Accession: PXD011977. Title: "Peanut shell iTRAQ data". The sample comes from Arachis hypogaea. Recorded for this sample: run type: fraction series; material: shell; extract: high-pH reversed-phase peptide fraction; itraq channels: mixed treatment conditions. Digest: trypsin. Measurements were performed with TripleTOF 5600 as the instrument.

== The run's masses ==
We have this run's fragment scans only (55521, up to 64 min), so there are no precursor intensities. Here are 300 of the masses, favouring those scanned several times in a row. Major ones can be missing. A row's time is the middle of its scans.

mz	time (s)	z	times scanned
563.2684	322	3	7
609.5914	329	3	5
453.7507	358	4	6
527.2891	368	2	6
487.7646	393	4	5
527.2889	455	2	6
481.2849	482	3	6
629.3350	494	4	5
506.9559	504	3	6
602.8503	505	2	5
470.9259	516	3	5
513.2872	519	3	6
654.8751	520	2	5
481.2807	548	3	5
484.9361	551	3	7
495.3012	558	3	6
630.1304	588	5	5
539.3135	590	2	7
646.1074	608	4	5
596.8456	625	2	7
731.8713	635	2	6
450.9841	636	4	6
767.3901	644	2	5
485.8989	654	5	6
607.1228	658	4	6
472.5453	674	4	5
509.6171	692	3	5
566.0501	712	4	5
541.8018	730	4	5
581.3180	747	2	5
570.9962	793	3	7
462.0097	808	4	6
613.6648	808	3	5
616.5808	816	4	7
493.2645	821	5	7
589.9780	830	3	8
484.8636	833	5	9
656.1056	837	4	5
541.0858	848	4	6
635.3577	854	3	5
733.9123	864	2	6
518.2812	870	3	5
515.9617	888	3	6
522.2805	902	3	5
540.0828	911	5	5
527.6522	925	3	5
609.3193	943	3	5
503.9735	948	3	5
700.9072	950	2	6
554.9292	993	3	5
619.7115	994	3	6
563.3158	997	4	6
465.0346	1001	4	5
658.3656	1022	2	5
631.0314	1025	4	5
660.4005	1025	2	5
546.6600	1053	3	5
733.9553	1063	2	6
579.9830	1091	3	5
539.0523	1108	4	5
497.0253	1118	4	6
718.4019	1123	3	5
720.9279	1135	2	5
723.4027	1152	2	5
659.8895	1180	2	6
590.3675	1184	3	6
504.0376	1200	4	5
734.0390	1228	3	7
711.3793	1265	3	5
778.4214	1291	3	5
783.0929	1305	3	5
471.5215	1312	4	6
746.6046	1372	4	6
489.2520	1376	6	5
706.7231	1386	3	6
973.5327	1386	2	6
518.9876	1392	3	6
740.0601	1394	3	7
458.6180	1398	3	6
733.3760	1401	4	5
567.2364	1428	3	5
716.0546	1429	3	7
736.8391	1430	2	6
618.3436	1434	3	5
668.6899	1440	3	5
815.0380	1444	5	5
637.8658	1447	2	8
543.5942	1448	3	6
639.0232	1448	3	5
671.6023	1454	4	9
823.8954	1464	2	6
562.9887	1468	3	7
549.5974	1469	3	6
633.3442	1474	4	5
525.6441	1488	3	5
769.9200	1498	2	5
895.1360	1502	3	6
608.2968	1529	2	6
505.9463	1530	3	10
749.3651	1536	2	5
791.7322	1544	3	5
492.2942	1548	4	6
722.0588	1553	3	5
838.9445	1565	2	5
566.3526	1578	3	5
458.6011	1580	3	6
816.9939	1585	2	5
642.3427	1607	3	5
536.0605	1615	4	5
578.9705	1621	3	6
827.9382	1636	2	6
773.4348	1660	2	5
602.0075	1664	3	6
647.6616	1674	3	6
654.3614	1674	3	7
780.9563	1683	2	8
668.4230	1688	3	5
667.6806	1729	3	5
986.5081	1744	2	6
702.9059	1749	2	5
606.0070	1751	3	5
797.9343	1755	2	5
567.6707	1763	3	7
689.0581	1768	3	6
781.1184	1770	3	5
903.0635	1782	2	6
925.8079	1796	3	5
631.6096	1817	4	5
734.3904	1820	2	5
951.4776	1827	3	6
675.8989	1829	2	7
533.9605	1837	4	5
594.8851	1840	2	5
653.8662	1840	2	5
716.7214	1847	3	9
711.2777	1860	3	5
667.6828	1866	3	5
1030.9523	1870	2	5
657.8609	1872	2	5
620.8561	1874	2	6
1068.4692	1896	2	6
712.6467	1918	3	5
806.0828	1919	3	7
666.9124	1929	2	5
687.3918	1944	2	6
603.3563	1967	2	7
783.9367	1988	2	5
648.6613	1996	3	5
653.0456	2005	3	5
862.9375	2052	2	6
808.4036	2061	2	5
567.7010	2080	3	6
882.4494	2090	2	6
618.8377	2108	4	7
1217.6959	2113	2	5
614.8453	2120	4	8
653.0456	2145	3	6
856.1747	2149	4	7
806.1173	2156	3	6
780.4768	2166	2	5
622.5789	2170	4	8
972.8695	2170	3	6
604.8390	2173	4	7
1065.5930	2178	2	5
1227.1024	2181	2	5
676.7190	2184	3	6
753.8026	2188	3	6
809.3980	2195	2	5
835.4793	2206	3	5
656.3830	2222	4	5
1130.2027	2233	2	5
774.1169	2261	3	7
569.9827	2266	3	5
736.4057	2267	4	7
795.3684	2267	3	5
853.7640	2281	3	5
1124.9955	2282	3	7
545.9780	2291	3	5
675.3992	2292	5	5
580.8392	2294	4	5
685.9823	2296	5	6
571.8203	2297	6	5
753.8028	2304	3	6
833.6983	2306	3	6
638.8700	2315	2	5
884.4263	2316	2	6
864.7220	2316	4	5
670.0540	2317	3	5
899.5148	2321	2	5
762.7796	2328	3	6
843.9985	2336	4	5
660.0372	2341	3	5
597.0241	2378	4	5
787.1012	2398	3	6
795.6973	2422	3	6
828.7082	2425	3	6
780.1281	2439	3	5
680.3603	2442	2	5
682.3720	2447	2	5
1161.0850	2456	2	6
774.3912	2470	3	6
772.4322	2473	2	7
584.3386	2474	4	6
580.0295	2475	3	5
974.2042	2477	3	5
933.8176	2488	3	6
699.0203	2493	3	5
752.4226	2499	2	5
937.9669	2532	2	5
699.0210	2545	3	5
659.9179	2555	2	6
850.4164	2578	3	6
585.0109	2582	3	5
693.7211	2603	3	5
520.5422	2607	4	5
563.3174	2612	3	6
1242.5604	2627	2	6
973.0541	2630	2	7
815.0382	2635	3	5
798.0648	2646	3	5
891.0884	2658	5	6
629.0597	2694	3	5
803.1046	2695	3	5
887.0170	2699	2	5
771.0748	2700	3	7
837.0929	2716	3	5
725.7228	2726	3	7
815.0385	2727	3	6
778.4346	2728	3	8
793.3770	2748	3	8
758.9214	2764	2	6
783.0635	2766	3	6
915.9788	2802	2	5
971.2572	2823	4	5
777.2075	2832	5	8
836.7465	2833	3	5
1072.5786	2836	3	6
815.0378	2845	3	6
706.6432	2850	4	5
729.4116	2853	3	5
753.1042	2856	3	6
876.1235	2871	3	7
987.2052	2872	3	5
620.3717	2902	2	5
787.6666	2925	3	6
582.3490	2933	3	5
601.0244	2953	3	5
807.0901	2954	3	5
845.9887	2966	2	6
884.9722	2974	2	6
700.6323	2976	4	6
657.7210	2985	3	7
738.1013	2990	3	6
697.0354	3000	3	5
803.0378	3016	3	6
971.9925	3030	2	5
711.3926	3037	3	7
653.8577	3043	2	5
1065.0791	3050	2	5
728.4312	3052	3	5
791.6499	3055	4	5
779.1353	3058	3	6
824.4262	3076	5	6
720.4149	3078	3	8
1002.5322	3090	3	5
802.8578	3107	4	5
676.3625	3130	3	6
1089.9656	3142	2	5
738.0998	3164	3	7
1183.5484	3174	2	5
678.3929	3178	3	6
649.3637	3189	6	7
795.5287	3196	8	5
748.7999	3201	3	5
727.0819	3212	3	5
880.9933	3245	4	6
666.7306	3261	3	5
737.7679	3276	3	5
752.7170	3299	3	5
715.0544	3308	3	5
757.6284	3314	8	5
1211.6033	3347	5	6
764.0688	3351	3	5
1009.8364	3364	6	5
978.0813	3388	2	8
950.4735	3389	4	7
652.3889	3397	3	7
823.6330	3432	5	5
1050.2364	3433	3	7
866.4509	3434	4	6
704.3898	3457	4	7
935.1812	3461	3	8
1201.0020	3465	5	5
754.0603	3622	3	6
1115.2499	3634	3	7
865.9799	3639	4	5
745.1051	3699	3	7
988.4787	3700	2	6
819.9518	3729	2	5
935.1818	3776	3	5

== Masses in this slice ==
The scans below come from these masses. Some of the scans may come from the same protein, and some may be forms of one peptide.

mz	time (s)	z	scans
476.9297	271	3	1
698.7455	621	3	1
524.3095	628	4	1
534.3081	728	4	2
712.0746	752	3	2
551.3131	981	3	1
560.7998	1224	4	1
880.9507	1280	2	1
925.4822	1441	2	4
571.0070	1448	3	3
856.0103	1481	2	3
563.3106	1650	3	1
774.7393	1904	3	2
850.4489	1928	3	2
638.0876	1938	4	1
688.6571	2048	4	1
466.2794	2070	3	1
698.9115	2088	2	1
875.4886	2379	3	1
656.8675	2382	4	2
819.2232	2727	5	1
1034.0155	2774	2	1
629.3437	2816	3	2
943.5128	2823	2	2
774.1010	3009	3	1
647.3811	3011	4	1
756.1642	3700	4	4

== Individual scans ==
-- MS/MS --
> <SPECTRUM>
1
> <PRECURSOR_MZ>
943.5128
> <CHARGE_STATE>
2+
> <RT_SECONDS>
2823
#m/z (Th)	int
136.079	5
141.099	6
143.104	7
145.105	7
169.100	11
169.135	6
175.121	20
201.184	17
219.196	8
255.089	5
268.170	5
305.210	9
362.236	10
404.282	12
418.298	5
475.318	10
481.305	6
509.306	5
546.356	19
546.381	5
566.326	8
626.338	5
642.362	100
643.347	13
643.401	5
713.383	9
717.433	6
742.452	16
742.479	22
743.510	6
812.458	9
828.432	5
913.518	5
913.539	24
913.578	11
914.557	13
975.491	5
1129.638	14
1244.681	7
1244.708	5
What each peak is: 169.100 -> PA internal, 175.121 -> y1, 362.236 -> b1, 481.305 -> a2, 509.306 -> b2, 566.326 -> b3, 642.362 -> y6, 713.383 -> b4, 812.458 -> b5, 828.432 -> y8, 975.491 -> y9, 1129.638 -> b8, 1244.681 -> b9
Possible sequences:
1) [+304.2054]-GFGFVVFADPAVAER (confidence 0.99)

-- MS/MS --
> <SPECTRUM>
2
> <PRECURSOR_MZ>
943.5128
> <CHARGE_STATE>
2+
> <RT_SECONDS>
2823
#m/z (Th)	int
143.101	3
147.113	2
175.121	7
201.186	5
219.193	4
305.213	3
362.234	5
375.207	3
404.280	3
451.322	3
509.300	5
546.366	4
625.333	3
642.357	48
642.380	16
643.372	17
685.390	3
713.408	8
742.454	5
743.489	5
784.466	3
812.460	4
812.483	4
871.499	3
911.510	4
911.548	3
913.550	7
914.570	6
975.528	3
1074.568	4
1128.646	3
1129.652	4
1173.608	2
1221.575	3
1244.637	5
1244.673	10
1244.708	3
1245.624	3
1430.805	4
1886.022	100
The same precursor as scan 1 and at about the same time. The peaks in common include scan 1's b1, b2, b5, b8, b9, y1 and y6.
What each peak is: 175.121 -> y1, 305.213 -> intact tag, 362.234 -> b1, 509.300 -> b2, 625.333 -> y6-NH3, 642.357 -> y6, 784.466 -> a5, 812.460 -> b5, 1074.568 -> y10, 1129.652 -> b8, 1173.608 -> y11, 1244.673 -> b9, 1886.022 -> parent
Possible sequences:
1) [+304.2054]-GFGFVVFADPAVAER (confidence 0.99)

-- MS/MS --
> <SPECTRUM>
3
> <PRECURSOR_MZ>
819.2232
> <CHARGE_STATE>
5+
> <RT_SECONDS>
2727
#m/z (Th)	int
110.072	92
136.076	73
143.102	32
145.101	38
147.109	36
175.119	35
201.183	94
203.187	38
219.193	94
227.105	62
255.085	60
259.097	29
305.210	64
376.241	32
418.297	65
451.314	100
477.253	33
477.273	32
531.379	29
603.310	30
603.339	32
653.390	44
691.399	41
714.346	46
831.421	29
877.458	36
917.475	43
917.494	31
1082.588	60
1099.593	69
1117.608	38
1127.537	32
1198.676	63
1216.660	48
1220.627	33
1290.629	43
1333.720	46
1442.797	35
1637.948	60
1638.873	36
What each peak is: 110.072 -> imm H, 136.076 -> imm Y, 451.314 -> y1, 477.253 -> b2, 691.399 -> b4, 714.346 -> b10^2, 877.458 -> b6, 1127.537 -> b8, 1290.629 -> b9
Possible sequences:
1) [+304.2054]-GDTLN[+0.9840]ASYYHLVNPLNNTAFGAEVTHSFSTNK[+304.2054] (confidence 0.60)
2) another sequence or form (confidence 0.40)

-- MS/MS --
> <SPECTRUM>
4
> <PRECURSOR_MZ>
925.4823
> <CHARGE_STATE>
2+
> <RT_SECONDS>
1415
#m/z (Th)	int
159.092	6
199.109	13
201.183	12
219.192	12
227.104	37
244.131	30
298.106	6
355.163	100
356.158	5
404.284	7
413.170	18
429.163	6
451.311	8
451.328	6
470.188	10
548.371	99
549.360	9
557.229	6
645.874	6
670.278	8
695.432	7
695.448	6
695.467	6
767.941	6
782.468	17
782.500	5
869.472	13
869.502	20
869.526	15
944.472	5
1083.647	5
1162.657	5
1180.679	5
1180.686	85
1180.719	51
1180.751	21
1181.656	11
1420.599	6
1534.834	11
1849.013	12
What each peak is: 199.109 -> PT internal, 227.104 -> PE internal, 298.106 -> b3-H2O, 355.163 -> PEQ internal, 413.170 -> b4, 429.163 -> SDPE internal, 451.311 -> y1, 470.188 -> DPEQ internal, 548.371 -> y2, 645.874 -> y9-H2O^2, 670.278 -> b6, 695.432 -> y3, 782.468 -> y4, 869.502 -> y5, 1083.647 -> y7, 1162.657 -> y8-H2O, 1180.686 -> y8, 1534.834 -> y11
Possible sequences:
1) [+42.0106]-ASDPEQPTLSSFPK[+304.2054] (confidence 0.99)

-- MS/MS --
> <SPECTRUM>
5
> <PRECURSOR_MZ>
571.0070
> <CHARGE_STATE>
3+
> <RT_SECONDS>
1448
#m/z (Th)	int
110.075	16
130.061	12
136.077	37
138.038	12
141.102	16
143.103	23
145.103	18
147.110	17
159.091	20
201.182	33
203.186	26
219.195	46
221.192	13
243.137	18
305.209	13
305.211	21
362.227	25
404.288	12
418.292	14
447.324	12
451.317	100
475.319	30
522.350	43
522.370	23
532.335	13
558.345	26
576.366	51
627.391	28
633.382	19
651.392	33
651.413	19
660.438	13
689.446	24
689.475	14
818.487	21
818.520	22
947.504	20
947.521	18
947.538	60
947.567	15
What each peak is: 305.211 -> intact tag, 362.227 -> b1, 447.324 -> a2, 451.317 -> y1, 475.319 -> b2, 522.350 -> y2, 558.345 -> b3-H2O, 576.366 -> b3, 633.382 -> y3-H2O, 651.392 -> y3, 689.446 -> b4, 818.487 -> b5, 947.538 -> b6
Possible sequences:
1) [+304.2054]-GLTLEEIEAK[+304.2054] (confidence 0.99)

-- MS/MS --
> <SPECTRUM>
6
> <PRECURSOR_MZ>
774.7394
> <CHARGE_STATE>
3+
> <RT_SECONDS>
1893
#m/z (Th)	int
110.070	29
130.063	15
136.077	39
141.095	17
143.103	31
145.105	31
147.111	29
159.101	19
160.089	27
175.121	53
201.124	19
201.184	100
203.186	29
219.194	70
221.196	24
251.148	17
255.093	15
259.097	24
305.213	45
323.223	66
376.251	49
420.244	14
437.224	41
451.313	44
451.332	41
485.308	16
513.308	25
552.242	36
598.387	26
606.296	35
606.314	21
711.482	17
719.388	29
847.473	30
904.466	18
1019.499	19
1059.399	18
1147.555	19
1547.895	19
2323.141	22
What each peak is: 136.077 -> imm Y, 305.213 -> intact tag, 451.313 -> y1, 598.387 -> y2, 606.296 -> b3, 711.482 -> y3, 719.388 -> b4, 904.466 -> b6, 1019.499 -> b7, 1147.555 -> b8
Possible sequences:
1) [+304.2054]-GEDLQGDQVYSDIFK[+304.2054] (confidence 0.99)

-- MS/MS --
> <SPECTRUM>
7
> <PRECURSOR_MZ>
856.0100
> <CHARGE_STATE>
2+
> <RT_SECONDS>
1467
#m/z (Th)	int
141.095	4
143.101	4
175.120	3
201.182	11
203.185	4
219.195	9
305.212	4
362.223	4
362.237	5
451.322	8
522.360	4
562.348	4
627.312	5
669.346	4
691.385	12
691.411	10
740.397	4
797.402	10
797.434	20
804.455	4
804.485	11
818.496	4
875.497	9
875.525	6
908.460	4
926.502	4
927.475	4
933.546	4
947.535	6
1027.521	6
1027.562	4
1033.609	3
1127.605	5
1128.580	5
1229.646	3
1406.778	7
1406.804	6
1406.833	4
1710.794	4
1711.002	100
Same neutral mass as scan 5, in a different charge state and at about the same time. Shared peaks include that scan's b1, b5, b6, y1 and y2.
What each peak is: 362.237 -> b1, 451.322 -> y1, 522.360 -> y2, 818.496 -> b5, 875.525 -> y5-H2O, 947.535 -> b6
Possible sequences:
1) [+304.2054]-GLTLEEIEAK[+304.2054] (confidence 0.90)

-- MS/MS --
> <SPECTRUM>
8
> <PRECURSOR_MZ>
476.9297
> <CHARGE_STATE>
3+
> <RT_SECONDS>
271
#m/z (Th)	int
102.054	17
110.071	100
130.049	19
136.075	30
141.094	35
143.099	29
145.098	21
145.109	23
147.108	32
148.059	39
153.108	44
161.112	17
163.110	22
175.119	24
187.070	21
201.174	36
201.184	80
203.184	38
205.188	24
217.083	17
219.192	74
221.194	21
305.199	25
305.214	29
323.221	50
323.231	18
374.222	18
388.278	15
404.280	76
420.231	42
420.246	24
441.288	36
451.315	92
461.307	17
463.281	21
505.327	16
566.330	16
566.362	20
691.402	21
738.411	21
What each peak is: 102.054 -> imm E, 305.214 -> intact tag, 404.280 -> b1, 451.315 -> y1, 505.327 -> b2, 691.402 -> b4
Possible sequences:
1) [+304.2054]-VTGEGDDK[+304.2054] (confidence 0.98)

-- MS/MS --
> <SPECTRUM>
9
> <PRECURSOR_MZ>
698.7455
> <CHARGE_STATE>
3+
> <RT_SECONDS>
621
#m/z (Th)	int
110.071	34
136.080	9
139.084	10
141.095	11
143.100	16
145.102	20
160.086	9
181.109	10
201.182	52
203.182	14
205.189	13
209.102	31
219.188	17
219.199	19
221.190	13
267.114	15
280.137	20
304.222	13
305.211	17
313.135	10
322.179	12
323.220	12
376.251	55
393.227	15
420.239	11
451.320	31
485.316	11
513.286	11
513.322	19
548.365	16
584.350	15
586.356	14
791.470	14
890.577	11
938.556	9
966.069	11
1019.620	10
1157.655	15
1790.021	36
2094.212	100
What each peak is: 110.071 -> imm H, 376.251 -> b1, 451.320 -> y1, 485.316 -> a2, 548.365 -> y2, 584.350 -> b3, 791.470 -> y10^2, 938.556 -> b6
Possible sequences:
1) [+304.2054]-AHALIQHEWRPK[+304.2054] (confidence 0.99)

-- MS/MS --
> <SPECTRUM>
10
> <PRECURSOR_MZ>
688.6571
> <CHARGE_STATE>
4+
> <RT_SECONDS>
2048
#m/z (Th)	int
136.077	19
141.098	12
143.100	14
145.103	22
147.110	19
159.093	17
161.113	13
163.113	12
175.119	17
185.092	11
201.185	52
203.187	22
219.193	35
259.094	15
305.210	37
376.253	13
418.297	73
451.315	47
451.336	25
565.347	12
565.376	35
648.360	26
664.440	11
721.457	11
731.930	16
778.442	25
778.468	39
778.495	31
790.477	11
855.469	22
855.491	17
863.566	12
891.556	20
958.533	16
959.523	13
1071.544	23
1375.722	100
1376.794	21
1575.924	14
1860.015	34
What each peak is: 418.297 -> b1, 451.315 -> y1, 565.376 -> b2, 664.440 -> b3, 721.457 -> b4, 731.930 -> y7^2, 778.468 -> b5, 863.566 -> a6, 891.556 -> b6, 1575.924 -> y8
Possible sequences:
1) [+304.2054]-IFVGGLPSTITESDFK[+304.2054]K[+304.2054] (confidence 0.99)

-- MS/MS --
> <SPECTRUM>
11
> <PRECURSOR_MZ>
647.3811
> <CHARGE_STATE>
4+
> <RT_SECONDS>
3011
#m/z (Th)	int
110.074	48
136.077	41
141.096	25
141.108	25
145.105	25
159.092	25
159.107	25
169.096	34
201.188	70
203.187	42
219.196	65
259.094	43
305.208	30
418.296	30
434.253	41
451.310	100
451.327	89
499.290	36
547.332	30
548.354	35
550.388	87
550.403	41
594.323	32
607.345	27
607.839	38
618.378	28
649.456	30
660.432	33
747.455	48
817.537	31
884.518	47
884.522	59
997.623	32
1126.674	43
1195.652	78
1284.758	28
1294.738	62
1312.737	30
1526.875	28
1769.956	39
What each peak is: 110.074 -> imm H, 169.096 -> PA internal, 434.253 -> b1, 451.310 -> y1, 547.332 -> b2, 550.388 -> y2, 607.345 -> b8^2, 649.456 -> y3, 660.432 -> b3, 747.455 -> b4, 817.537 -> y5, 884.518 -> b5, 1195.652 -> b8-H2O, 1294.738 -> b9-H2O, 1312.737 -> b9, 1526.875 -> b11, 1769.956 -> b13
Possible sequences:
1) [+304.2054]-ELLSHLESVLTNEPAVVK[+304.2054] (confidence 0.99)

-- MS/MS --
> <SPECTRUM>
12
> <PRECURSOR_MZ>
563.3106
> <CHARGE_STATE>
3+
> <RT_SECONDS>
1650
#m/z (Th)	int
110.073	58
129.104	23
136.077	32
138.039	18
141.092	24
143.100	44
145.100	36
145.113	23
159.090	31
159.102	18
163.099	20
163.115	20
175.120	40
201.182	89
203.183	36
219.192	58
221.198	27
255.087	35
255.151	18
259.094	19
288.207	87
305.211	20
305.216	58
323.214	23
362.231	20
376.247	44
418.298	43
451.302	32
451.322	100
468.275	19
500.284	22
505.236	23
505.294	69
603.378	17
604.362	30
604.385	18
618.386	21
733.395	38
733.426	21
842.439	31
What each peak is: 175.120 -> y1, 288.207 -> y2, 305.211 -> intact tag, 376.247 -> b1, 500.284 -> y4, 505.294 -> b2, 604.362 -> b3, 842.439 -> y8
Possible sequences:
1) [+304.2054]-AEVEIGDGLPDIR (confidence 0.99)

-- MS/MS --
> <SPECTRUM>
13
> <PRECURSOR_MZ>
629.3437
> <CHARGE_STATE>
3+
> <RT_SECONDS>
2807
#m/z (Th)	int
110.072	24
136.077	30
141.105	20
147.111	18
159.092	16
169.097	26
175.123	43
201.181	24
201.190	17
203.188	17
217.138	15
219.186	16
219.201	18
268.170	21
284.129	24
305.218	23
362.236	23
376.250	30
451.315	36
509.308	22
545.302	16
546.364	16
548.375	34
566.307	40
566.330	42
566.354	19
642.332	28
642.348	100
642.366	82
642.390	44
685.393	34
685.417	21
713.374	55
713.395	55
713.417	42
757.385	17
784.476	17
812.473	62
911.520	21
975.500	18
The same neutral mass as scan 1, in a different charge state and at about the same time. Recurring here: that scan's b1, b2, b3, b4, b5, y1, y6 and y9.
What each peak is: 175.123 -> y1, 268.170 -> PAV internal, 284.129 -> ADP internal, 305.218 -> intact tag, 362.236 -> b1, 509.308 -> b2, 545.302 -> y5, 566.330 -> b3, 642.366 -> y6, 713.395 -> b4, 757.385 -> y7, 784.476 -> a5, 812.473 -> b5, 911.520 -> b6, 975.500 -> y9
Possible sequences:
1) [+304.2054]-GFGFVVFADPAVAER (confidence 0.99)

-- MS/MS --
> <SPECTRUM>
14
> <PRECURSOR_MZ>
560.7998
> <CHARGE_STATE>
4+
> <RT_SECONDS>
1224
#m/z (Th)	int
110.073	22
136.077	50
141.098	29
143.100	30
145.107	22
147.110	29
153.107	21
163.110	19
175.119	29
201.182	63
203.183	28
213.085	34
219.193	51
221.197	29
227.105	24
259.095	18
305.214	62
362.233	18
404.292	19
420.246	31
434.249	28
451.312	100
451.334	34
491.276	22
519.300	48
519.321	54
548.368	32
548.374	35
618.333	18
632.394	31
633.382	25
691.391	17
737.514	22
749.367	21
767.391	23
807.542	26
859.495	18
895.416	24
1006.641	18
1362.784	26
What each peak is: 175.119 -> y1, 305.214 -> intact tag, 737.514 -> b1, 1006.641 -> b4
Possible sequences:
1) [+304.2054]-K[+304.2054]APTPEEMMELEAR (confidence 0.60)
2) another sequence or form (confidence 0.40)

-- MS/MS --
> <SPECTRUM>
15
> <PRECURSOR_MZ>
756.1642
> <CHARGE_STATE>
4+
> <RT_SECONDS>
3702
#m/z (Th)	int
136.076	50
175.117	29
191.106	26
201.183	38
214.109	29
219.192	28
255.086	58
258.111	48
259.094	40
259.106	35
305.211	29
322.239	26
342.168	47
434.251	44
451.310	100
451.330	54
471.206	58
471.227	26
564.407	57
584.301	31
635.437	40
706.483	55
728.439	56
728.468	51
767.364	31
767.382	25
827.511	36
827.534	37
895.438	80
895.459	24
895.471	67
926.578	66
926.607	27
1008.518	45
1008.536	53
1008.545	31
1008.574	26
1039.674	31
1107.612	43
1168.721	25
What each peak is: 136.076 -> imm Y, 305.211 -> intact tag, 434.251 -> b1, 451.310 -> y1, 564.407 -> y2, 635.437 -> y3, 706.483 -> y4, 767.382 -> b4, 895.438 -> b5, 1008.536 -> b6, 1107.612 -> b7
Possible sequences:
1) [+304.2054]-EFGEQLVSQVDSVTTDLYAALK[+304.2054] (confidence 0.90)

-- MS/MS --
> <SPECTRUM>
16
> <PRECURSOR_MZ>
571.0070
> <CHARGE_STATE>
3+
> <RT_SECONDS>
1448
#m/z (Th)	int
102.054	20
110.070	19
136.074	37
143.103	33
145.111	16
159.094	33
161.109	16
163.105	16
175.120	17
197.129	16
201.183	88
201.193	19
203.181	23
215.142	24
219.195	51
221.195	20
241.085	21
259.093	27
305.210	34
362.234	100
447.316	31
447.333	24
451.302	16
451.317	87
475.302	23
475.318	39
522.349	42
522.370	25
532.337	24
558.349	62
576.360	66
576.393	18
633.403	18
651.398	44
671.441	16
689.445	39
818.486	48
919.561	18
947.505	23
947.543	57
Same precursor as scan 5 and at about the same time. Recurring here: that scan's b2, b3, b4, b5, b6, y1, y2 and y3.
What each peak is: 102.054 -> imm E, 259.093 -> EE internal, 305.210 -> intact tag, 362.234 -> b1, 447.316 -> a2, 451.317 -> y1, 475.318 -> b2, 522.349 -> y2, 558.349 -> b3-H2O, 576.360 -> b3, 651.398 -> y3, 671.441 -> b4-H2O, 689.445 -> b4, 818.486 -> b5, 947.543 -> b6
Possible sequences:
1) [+304.2054]-GLTLEEIEAK[+304.2054] (confidence 0.99)

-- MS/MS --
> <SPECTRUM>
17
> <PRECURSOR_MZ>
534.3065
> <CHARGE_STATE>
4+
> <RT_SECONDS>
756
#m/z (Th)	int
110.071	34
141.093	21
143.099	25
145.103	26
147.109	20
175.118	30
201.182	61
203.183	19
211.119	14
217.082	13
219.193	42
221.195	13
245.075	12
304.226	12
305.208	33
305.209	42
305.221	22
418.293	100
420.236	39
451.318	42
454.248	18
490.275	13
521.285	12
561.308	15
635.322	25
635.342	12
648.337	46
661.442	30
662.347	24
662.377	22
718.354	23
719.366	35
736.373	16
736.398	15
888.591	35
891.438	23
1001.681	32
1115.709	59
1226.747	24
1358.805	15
What each peak is: 418.293 -> b1, 451.318 -> y1, 661.442 -> y3, 662.377 -> b3, 888.591 -> y5, 891.438 -> b5, 1001.681 -> y6, 1115.709 -> y7, 1226.747 -> y8-NH3, 1358.805 -> y9
Possible sequences:
1) [+304.2054]-IDENDQNLARPLK[+304.2054] (confidence 0.99)

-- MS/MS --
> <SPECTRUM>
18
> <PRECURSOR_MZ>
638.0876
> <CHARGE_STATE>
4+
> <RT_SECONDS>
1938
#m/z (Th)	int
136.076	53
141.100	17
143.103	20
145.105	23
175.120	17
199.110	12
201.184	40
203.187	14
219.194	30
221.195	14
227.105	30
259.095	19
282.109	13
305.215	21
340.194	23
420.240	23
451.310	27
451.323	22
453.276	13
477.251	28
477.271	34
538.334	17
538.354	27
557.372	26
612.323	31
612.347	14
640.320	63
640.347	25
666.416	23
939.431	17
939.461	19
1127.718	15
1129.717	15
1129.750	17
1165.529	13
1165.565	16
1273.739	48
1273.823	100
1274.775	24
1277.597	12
What each peak is: 136.076 -> imm Y, 305.215 -> intact tag, 420.240 -> b1, 451.323 -> y1, 453.276 -> PELI internal, 477.271 -> b2, 538.354 -> y2, 612.323 -> a3, 640.320 -> b3, 666.416 -> y4, 939.431 -> b6, 1165.529 -> b8
Possible sequences:
1) [+304.2054]-DGYPSDPELIYLTDGASK[+304.2054] (confidence 0.90)

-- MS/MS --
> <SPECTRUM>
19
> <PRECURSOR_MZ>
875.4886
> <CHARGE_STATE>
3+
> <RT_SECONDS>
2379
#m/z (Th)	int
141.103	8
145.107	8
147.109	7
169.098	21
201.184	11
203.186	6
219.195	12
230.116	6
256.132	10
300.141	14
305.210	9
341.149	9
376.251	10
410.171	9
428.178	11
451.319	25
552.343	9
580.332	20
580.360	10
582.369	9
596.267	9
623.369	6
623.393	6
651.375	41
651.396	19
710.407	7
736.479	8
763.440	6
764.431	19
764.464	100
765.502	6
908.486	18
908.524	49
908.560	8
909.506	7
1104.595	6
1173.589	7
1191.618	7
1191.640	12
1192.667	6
What each peak is: 141.103 -> PA-CO internal, 169.098 -> PA internal, 230.116 -> TQ internal, 256.132 -> SPA internal, 300.141 -> PAM internal, 341.149 -> PDQ internal, 376.251 -> b1, 428.178 -> PDQS internal, 451.319 -> y1, 552.343 -> a3, 580.332 -> b3, 582.369 -> y2, 596.267 -> PDQSPA internal, 651.375 -> b4, 710.407 -> y3, 764.464 -> b5, 908.524 -> y5, 1104.595 -> b8, 1191.640 -> b9
Possible sequences:
1) [+304.2054]-AGFAIPDQSPAMIIPTQMK[+304.2054] (confidence 0.99)

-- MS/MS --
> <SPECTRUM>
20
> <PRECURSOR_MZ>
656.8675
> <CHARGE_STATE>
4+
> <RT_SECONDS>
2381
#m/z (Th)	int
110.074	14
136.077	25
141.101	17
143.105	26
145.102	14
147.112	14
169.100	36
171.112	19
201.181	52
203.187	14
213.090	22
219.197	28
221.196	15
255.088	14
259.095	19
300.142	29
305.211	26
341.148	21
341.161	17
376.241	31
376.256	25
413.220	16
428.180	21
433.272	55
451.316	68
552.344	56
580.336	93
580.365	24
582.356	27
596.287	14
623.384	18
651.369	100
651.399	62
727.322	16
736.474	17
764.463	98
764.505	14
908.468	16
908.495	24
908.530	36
The same neutral mass as scan 19, at another charge and at about the same time. Recurring here: scan 19's b1, b3, b4, b5, y1, y2 and y5.
What each peak is: 305.211 -> intact tag, 341.148 -> PDQ internal, 376.256 -> b1, 413.220 -> PAMI internal, 428.180 -> PDQS internal, 433.272 -> b2, 451.316 -> y1, 552.344 -> a3, 580.336 -> b3, 582.356 -> y2, 623.384 -> a4, 651.369 -> b4, 764.463 -> b5, 908.530 -> y5
Possible sequences:
1) [+304.2054]-AGFAIPDQSPAMIIPTQMK[+304.2054] (confidence 0.90)

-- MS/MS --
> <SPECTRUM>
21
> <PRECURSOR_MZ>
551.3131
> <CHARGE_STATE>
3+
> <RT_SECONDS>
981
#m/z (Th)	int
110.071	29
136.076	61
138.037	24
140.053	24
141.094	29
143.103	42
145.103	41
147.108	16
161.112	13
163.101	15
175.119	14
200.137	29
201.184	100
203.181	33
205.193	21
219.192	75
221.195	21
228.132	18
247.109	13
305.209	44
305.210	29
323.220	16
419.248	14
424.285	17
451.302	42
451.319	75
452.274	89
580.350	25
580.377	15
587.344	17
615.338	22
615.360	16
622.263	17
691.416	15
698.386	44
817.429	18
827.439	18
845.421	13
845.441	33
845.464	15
What each peak is: 136.076 -> imm Y, 305.209 -> intact tag, 424.285 -> a1, 451.319 -> y1, 452.274 -> b1, 580.350 -> y2, 587.344 -> a2, 615.338 -> b2, 698.386 -> b3-H2O, 817.429 -> a4, 827.439 -> b4-H2O, 845.441 -> b4
Possible sequences:
1) [+304.2054]-FYTEVQEK[+304.2054] (confidence 0.99)

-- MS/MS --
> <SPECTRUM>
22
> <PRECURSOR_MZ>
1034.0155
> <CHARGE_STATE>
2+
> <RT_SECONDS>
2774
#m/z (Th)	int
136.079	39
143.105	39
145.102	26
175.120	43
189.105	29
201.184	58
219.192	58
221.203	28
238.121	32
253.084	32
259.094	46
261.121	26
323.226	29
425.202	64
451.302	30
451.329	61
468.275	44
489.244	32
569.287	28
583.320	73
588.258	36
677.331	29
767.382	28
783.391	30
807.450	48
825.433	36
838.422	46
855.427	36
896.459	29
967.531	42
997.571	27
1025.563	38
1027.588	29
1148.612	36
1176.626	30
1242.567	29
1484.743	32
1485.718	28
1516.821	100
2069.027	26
What each peak is: 175.120 -> y1, 468.275 -> b1, 825.433 -> b4, 838.422 -> y7, 896.459 -> b5, 1242.567 -> y10, 1484.743 -> y12
Possible sequences:
1) [+304.2054]-YDLEAWFPSSQTYR (confidence 0.90)

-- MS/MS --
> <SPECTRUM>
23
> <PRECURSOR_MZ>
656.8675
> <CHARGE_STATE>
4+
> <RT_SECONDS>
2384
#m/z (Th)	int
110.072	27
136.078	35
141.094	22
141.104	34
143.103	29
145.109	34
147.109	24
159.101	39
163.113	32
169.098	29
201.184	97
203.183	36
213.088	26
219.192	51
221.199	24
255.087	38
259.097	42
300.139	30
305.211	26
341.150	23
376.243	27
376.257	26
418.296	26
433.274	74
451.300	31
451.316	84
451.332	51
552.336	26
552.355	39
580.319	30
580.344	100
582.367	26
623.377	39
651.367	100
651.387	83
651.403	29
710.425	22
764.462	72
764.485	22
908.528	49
The same precursor as scan 20 and at about the same time. The peaks in common include that scan's b1, b2, b3, b4, b5, y1, y2 and y5.
What each peak is: 300.139 -> PAM internal, 341.150 -> PDQ internal, 376.257 -> b1, 433.274 -> b2, 451.316 -> y1, 552.336 -> a3, 580.344 -> b3, 582.367 -> y2, 651.367 -> b4, 710.425 -> y3, 764.462 -> b5, 908.528 -> y5
Possible sequences:
1) [+304.2054]-AGFAIPDQSPAMIIPTQMK[+304.2054] (confidence 0.99)

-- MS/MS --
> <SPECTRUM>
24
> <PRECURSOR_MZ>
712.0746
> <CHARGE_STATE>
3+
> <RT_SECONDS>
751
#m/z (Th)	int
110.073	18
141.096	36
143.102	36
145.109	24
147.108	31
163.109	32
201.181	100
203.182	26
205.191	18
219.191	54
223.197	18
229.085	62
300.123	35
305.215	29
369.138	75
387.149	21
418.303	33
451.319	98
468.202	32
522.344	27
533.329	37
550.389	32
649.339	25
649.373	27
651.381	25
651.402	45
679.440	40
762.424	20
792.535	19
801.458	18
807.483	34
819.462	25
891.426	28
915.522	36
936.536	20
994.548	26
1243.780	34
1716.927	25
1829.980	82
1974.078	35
The same neutral mass as scan 17, in a different charge state and at about the same time. The peaks in common include that scan's b1, b5 and y1.
What each peak is: 305.215 -> intact tag, 418.303 -> b1, 451.319 -> y1, 533.329 -> b2, 801.458 -> y11^2, 891.426 -> b5, 1243.780 -> y8, 1716.927 -> y12
Possible sequences:
1) [+304.2054]-IDENDQNLARPLK[+304.2054] (confidence 0.90)

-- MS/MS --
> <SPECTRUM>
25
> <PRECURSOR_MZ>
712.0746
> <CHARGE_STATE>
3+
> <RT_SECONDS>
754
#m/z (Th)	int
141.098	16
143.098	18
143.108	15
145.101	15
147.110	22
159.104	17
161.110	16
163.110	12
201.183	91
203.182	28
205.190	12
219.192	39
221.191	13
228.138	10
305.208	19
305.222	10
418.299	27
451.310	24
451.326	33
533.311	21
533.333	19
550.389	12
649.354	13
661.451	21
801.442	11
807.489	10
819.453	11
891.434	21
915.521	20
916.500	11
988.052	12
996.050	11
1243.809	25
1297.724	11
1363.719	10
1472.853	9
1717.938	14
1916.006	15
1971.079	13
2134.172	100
Same precursor as scan 24 and at about the same time. Recurring here: scan 24's b1, b2, b5, y1 and y11^2.
What each peak is: 418.299 -> b1, 451.326 -> y1, 533.333 -> b2, 661.451 -> y3, 801.442 -> y11^2, 891.434 -> b5, 1472.853 -> y10
Possible sequences:
1) [+304.2054]-IDENDQNLARPLK[+304.2054] (confidence 0.99)

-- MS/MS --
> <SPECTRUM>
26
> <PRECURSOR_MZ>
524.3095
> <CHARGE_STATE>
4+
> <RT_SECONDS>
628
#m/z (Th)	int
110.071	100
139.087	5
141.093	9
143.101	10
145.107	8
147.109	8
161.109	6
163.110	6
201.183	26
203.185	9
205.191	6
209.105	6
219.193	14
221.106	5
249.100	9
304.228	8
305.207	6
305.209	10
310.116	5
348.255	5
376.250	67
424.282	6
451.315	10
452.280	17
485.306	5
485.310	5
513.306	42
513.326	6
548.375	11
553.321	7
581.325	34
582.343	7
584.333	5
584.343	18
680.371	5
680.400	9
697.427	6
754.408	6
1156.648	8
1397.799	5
The same neutral mass as scan 9, in a different charge state and at about the same time. Recurring here: scan 9's b1, b3, y1 and y2.
What each peak is: 110.071 -> imm H, 305.209 -> intact tag, 348.255 -> a1, 376.250 -> b1, 451.315 -> y1, 485.310 -> a2, 513.306 -> b2, 548.375 -> y2, 584.343 -> b3, 697.427 -> b4, 1156.648 -> y6, 1397.799 -> y8
Possible sequences:
1) [+304.2054]-AHALIQHEWRPK[+304.2054] (confidence 0.99)

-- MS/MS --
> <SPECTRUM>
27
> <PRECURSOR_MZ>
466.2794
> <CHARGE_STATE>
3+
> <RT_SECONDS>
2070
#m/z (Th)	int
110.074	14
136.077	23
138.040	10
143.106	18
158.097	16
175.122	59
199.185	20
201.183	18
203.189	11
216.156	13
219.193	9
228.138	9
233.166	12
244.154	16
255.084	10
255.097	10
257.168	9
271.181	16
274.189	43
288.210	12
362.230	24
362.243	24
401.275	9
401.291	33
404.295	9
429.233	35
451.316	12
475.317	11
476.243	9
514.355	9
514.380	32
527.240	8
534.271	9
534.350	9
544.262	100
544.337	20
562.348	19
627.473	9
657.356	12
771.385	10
What each peak is: 175.122 -> y1, 274.189 -> y2, 362.230 -> b1, 475.317 -> b2, 476.243 -> y4, 534.350 -> a3, 544.337 -> b3-H2O, 562.348 -> b3
Possible sequences:
1) [+304.2054]-GLSVFISDVR (confidence 0.99)

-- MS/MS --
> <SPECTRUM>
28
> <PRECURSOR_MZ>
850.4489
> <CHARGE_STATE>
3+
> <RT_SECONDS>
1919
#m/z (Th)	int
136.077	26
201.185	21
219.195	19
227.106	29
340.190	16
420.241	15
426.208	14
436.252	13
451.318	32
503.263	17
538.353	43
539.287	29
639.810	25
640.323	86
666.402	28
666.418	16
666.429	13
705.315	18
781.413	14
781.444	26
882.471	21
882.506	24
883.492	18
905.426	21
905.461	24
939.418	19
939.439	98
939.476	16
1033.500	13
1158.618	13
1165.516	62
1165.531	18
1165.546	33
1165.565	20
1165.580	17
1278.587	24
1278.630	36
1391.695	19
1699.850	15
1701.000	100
The same neutral mass as scan 18, at another charge and at about the same time. Shared peaks include that scan's b1, b3, b6, b8, y1, y2 and y4.
What each peak is: 136.077 -> imm Y, 420.241 -> b1, 451.318 -> y1, 538.353 -> y2, 640.323 -> b3, 666.402 -> y4, 781.444 -> y5, 882.471 -> y6, 939.439 -> b6, 1158.618 -> y8, 1165.531 -> b8, 1278.630 -> b9, 1391.695 -> b10
Possible sequences:
1) [+304.2054]-DGYPSDPELIYLTDGASK[+304.2054] (confidence 0.99)

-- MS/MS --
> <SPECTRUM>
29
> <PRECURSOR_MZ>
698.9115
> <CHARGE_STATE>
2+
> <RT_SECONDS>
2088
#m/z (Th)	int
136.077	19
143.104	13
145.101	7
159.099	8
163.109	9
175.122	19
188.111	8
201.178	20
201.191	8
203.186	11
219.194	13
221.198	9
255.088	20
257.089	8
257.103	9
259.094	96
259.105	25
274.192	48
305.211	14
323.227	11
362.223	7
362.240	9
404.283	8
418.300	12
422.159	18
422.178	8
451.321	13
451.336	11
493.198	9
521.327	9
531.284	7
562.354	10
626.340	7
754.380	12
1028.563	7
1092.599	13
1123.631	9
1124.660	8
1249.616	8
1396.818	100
Same neutral mass as scan 27, at another charge and at about the same time. Shared peaks include that scan's b1, b3, y1 and y2.
What each peak is: 175.122 -> y1, 274.192 -> y2, 362.240 -> b1, 562.354 -> b3
Possible sequences:
1) [+304.2054]-GLSVFISDVR (confidence 0.90)

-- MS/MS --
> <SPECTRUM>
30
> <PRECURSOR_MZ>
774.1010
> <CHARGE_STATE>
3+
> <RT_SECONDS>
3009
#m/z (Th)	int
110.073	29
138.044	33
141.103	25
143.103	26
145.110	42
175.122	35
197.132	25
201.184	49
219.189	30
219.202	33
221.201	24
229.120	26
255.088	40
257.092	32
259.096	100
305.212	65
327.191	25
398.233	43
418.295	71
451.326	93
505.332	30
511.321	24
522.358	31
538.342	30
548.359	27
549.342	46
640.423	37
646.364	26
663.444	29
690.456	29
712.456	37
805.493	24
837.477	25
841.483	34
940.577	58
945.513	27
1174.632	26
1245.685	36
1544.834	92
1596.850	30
What each peak is: 175.122 -> y1, 305.212 -> intact tag, 1544.834 -> y12
Possible sequences:
1) [+304.2054]-NLLMPFNELNLRC[+57.0215]LLR (confidence 0.45)
2) another sequence or form (confidence 0.55)

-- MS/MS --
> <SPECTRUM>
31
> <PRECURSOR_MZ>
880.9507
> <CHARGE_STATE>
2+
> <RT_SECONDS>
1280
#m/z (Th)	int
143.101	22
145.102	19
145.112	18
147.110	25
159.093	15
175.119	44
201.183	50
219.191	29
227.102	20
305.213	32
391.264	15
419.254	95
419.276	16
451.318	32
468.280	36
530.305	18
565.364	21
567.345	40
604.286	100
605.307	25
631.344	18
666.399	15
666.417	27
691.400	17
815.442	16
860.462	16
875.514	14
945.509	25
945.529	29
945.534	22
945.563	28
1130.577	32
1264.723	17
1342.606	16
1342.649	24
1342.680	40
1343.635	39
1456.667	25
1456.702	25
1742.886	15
What each peak is: 159.093 -> imm W, 175.119 -> y1, 305.213 -> intact tag, 391.264 -> a1, 419.254 -> b1, 604.286 -> y5, 631.344 -> b3, 1130.577 -> y10, 1342.649 -> y12
Possible sequences:
1) [+304.2054]-NPDVVNVDGWADR (confidence 0.90)

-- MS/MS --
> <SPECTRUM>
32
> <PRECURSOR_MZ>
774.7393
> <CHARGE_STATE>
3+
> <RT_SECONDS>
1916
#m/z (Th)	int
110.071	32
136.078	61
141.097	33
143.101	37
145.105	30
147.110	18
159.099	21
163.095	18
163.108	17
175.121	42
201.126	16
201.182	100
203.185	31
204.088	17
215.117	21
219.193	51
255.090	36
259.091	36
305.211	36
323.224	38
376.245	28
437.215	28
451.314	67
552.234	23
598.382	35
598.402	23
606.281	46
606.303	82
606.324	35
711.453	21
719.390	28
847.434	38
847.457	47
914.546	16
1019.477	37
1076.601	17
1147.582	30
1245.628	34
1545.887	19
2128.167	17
The same precursor as scan 6 and at about the same time. Recurring here: that scan's b3, b4, b7, y1 and y2.
What each peak is: 136.078 -> imm Y, 305.211 -> intact tag, 451.314 -> y1, 598.382 -> y2, 606.303 -> b3, 719.390 -> b4, 847.457 -> b5, 1019.477 -> b7, 1076.601 -> y6
Possible sequences:
1) [+304.2054]-GEDLQGDQVYSDIFK[+304.2054] (confidence 0.99)

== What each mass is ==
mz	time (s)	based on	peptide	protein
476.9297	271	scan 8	[+304.2054]-VTGEGDDK[+304.2054]	serine--tRNA ligase (A0A445CNK2)
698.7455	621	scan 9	[+304.2054]-AHALIQHEWRPK[+304.2054]	Mitochondrial outer membrane protein porin (A0A444X7Z4)
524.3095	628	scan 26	[+304.2054]-AHALIQHEWRPK[+304.2054]	Mitochondrial outer membrane protein porin (A0A444X7Z4)
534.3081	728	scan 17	[+304.2054]-IDENDQNLARPLK[+304.2054]	spermidine synthase (A0A445D8G8)
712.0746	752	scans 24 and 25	[+304.2054]-IDENDQNLARPLK[+304.2054]	spermidine synthase (A0A445D8G8)
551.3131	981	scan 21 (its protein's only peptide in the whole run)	[+304.2054]-FYTEVQEK[+304.2054]	glycerol-1-phosphatase (A0A445AV48) (rests on one peptide)
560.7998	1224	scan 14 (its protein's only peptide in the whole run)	[+304.2054]-K[+304.2054]APTPEEMMELEAR (uncertain)	NADH dehydrogenase [ubiquinone] 1 alpha subcomplex subunit 12 (A0A445EX02), if the peptide is right (rests on one peptide)
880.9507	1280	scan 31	[+304.2054]-NPDVVNVDGWADR	a variant or close relative of AP-2 complex subunit alpha (A0A445AA84)
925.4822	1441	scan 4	[+42.0106]-ASDPEQPTLSSFPK[+304.2054]	Major facilitator superfamily (MFS) profile domain-containing protein (A0A445E2E2)
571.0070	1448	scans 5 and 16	[+304.2054]-GLTLEEIEAK[+304.2054]	Major facilitator superfamily (MFS) profile domain-containing protein (A0A445E2E2)
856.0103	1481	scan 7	[+304.2054]-GLTLEEIEAK[+304.2054]	Major facilitator superfamily (MFS) profile domain-containing protein (A0A445E2E2)
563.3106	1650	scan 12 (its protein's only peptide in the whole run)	[+304.2054]-AEVEIGDGLPDIR	Methyltransferase (A0A445DWC1) (rests on one peptide)
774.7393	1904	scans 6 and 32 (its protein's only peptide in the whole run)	[+304.2054]-GEDLQGDQVYSDIFK[+304.2054]	phospholipid:diacylglycerol acyltransferase (A0A444XGI9) (rests on one peptide)
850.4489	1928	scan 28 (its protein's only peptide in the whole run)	[+304.2054]-DGYPSDPELIYLTDGASK[+304.2054]	Aminotransferase class I/classII large domain-containing protein (A0A444Z767) (rests on one peptide)
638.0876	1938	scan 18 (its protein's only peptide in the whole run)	[+304.2054]-DGYPSDPELIYLTDGASK[+304.2054]	Aminotransferase class I/classII large domain-containing protein (A0A444Z767) (rests on one peptide)
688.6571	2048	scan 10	[+304.2054]-IFVGGLPSTITESDFK[+304.2054]K[+304.2054]	RRM domain-containing protein (A0A445EWP2)
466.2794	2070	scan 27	[+304.2054]-GLSVFISDVR	AP-2 complex subunit alpha (A0A445AA84)
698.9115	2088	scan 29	[+304.2054]-GLSVFISDVR	AP-2 complex subunit alpha (A0A445AA84)
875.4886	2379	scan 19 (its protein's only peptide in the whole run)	[+304.2054]-AGFAIPDQSPAMIIPTQMK[+304.2054]	Actin-related protein 7 (A0A445E1N6) (rests on one peptide)
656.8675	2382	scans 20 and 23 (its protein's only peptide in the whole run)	[+304.2054]-AGFAIPDQSPAMIIPTQMK[+304.2054]	Actin-related protein 7 (A0A445E1N6) (rests on one peptide)
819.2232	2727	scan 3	[+304.2054]-GDTLN[+0.9840]ASYYHLVNPLNNTAFGAEVTHSFSTNK[+304.2054] (uncertain)	Mitochondrial outer membrane protein porin (A0A444X7Z4), if the peptide is right
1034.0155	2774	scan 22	[+304.2054]-YDLEAWFPSSQTYR	serine--tRNA ligase (A0A445CNK2)
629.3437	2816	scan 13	[+304.2054]-GFGFVVFADPAVAER	RRM domain-containing protein (A0A445EWP2)
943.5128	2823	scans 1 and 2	[+304.2054]-GFGFVVFADPAVAER	RRM domain-containing protein (A0A445EWP2)
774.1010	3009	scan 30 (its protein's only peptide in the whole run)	[+304.2054]-NLLMPFNELNLRC[+57.0215]LLR (only a guess)	protein-serine/threonine phosphatase (A0A445A1X1), if the peptide is right (rests on one peptide)
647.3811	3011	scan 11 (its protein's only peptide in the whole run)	[+304.2054]-ELLSHLESVLTNEPAVVK[+304.2054]	alpha,alpha-trehalose-phosphate synthase (UDP-forming) (A0A445D852) (rests on one peptide)
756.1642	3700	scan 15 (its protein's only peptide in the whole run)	[+304.2054]-EFGEQLVSQVDSVTTDLYAALK[+304.2054]	glutathione transferase (A0A445EDT6) (rests on one peptide)

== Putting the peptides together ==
- Scans 1, 2, 10 and 13: 2 peptides of RRM domain-containing protein (Ahy_A01g004637, A0A445EWP2). These scans cover residues 62-76 and 122-138 of its 556 residues.
- Scans 4, 5, 7 and 16: 2 peptides of Major facilitator superfamily (MFS) profile domain-containing protein (Ahy_A03g016135, A0A445E2E2). These scans cover residues 2-15 and 490-499 of its 501 residues.
- Scans 8 and 22: 2 peptides of serine--tRNA ligase (Ahy_A06g027408, A0A445CNK2). These scans cover residues 223-230 and 341-354 of its 447 residues.
- Scans 27, 29 and 31: 2 peptides of AP-2 complex subunit alpha (Ahy_B03g068611, A0A445AA84) or of its close relatives.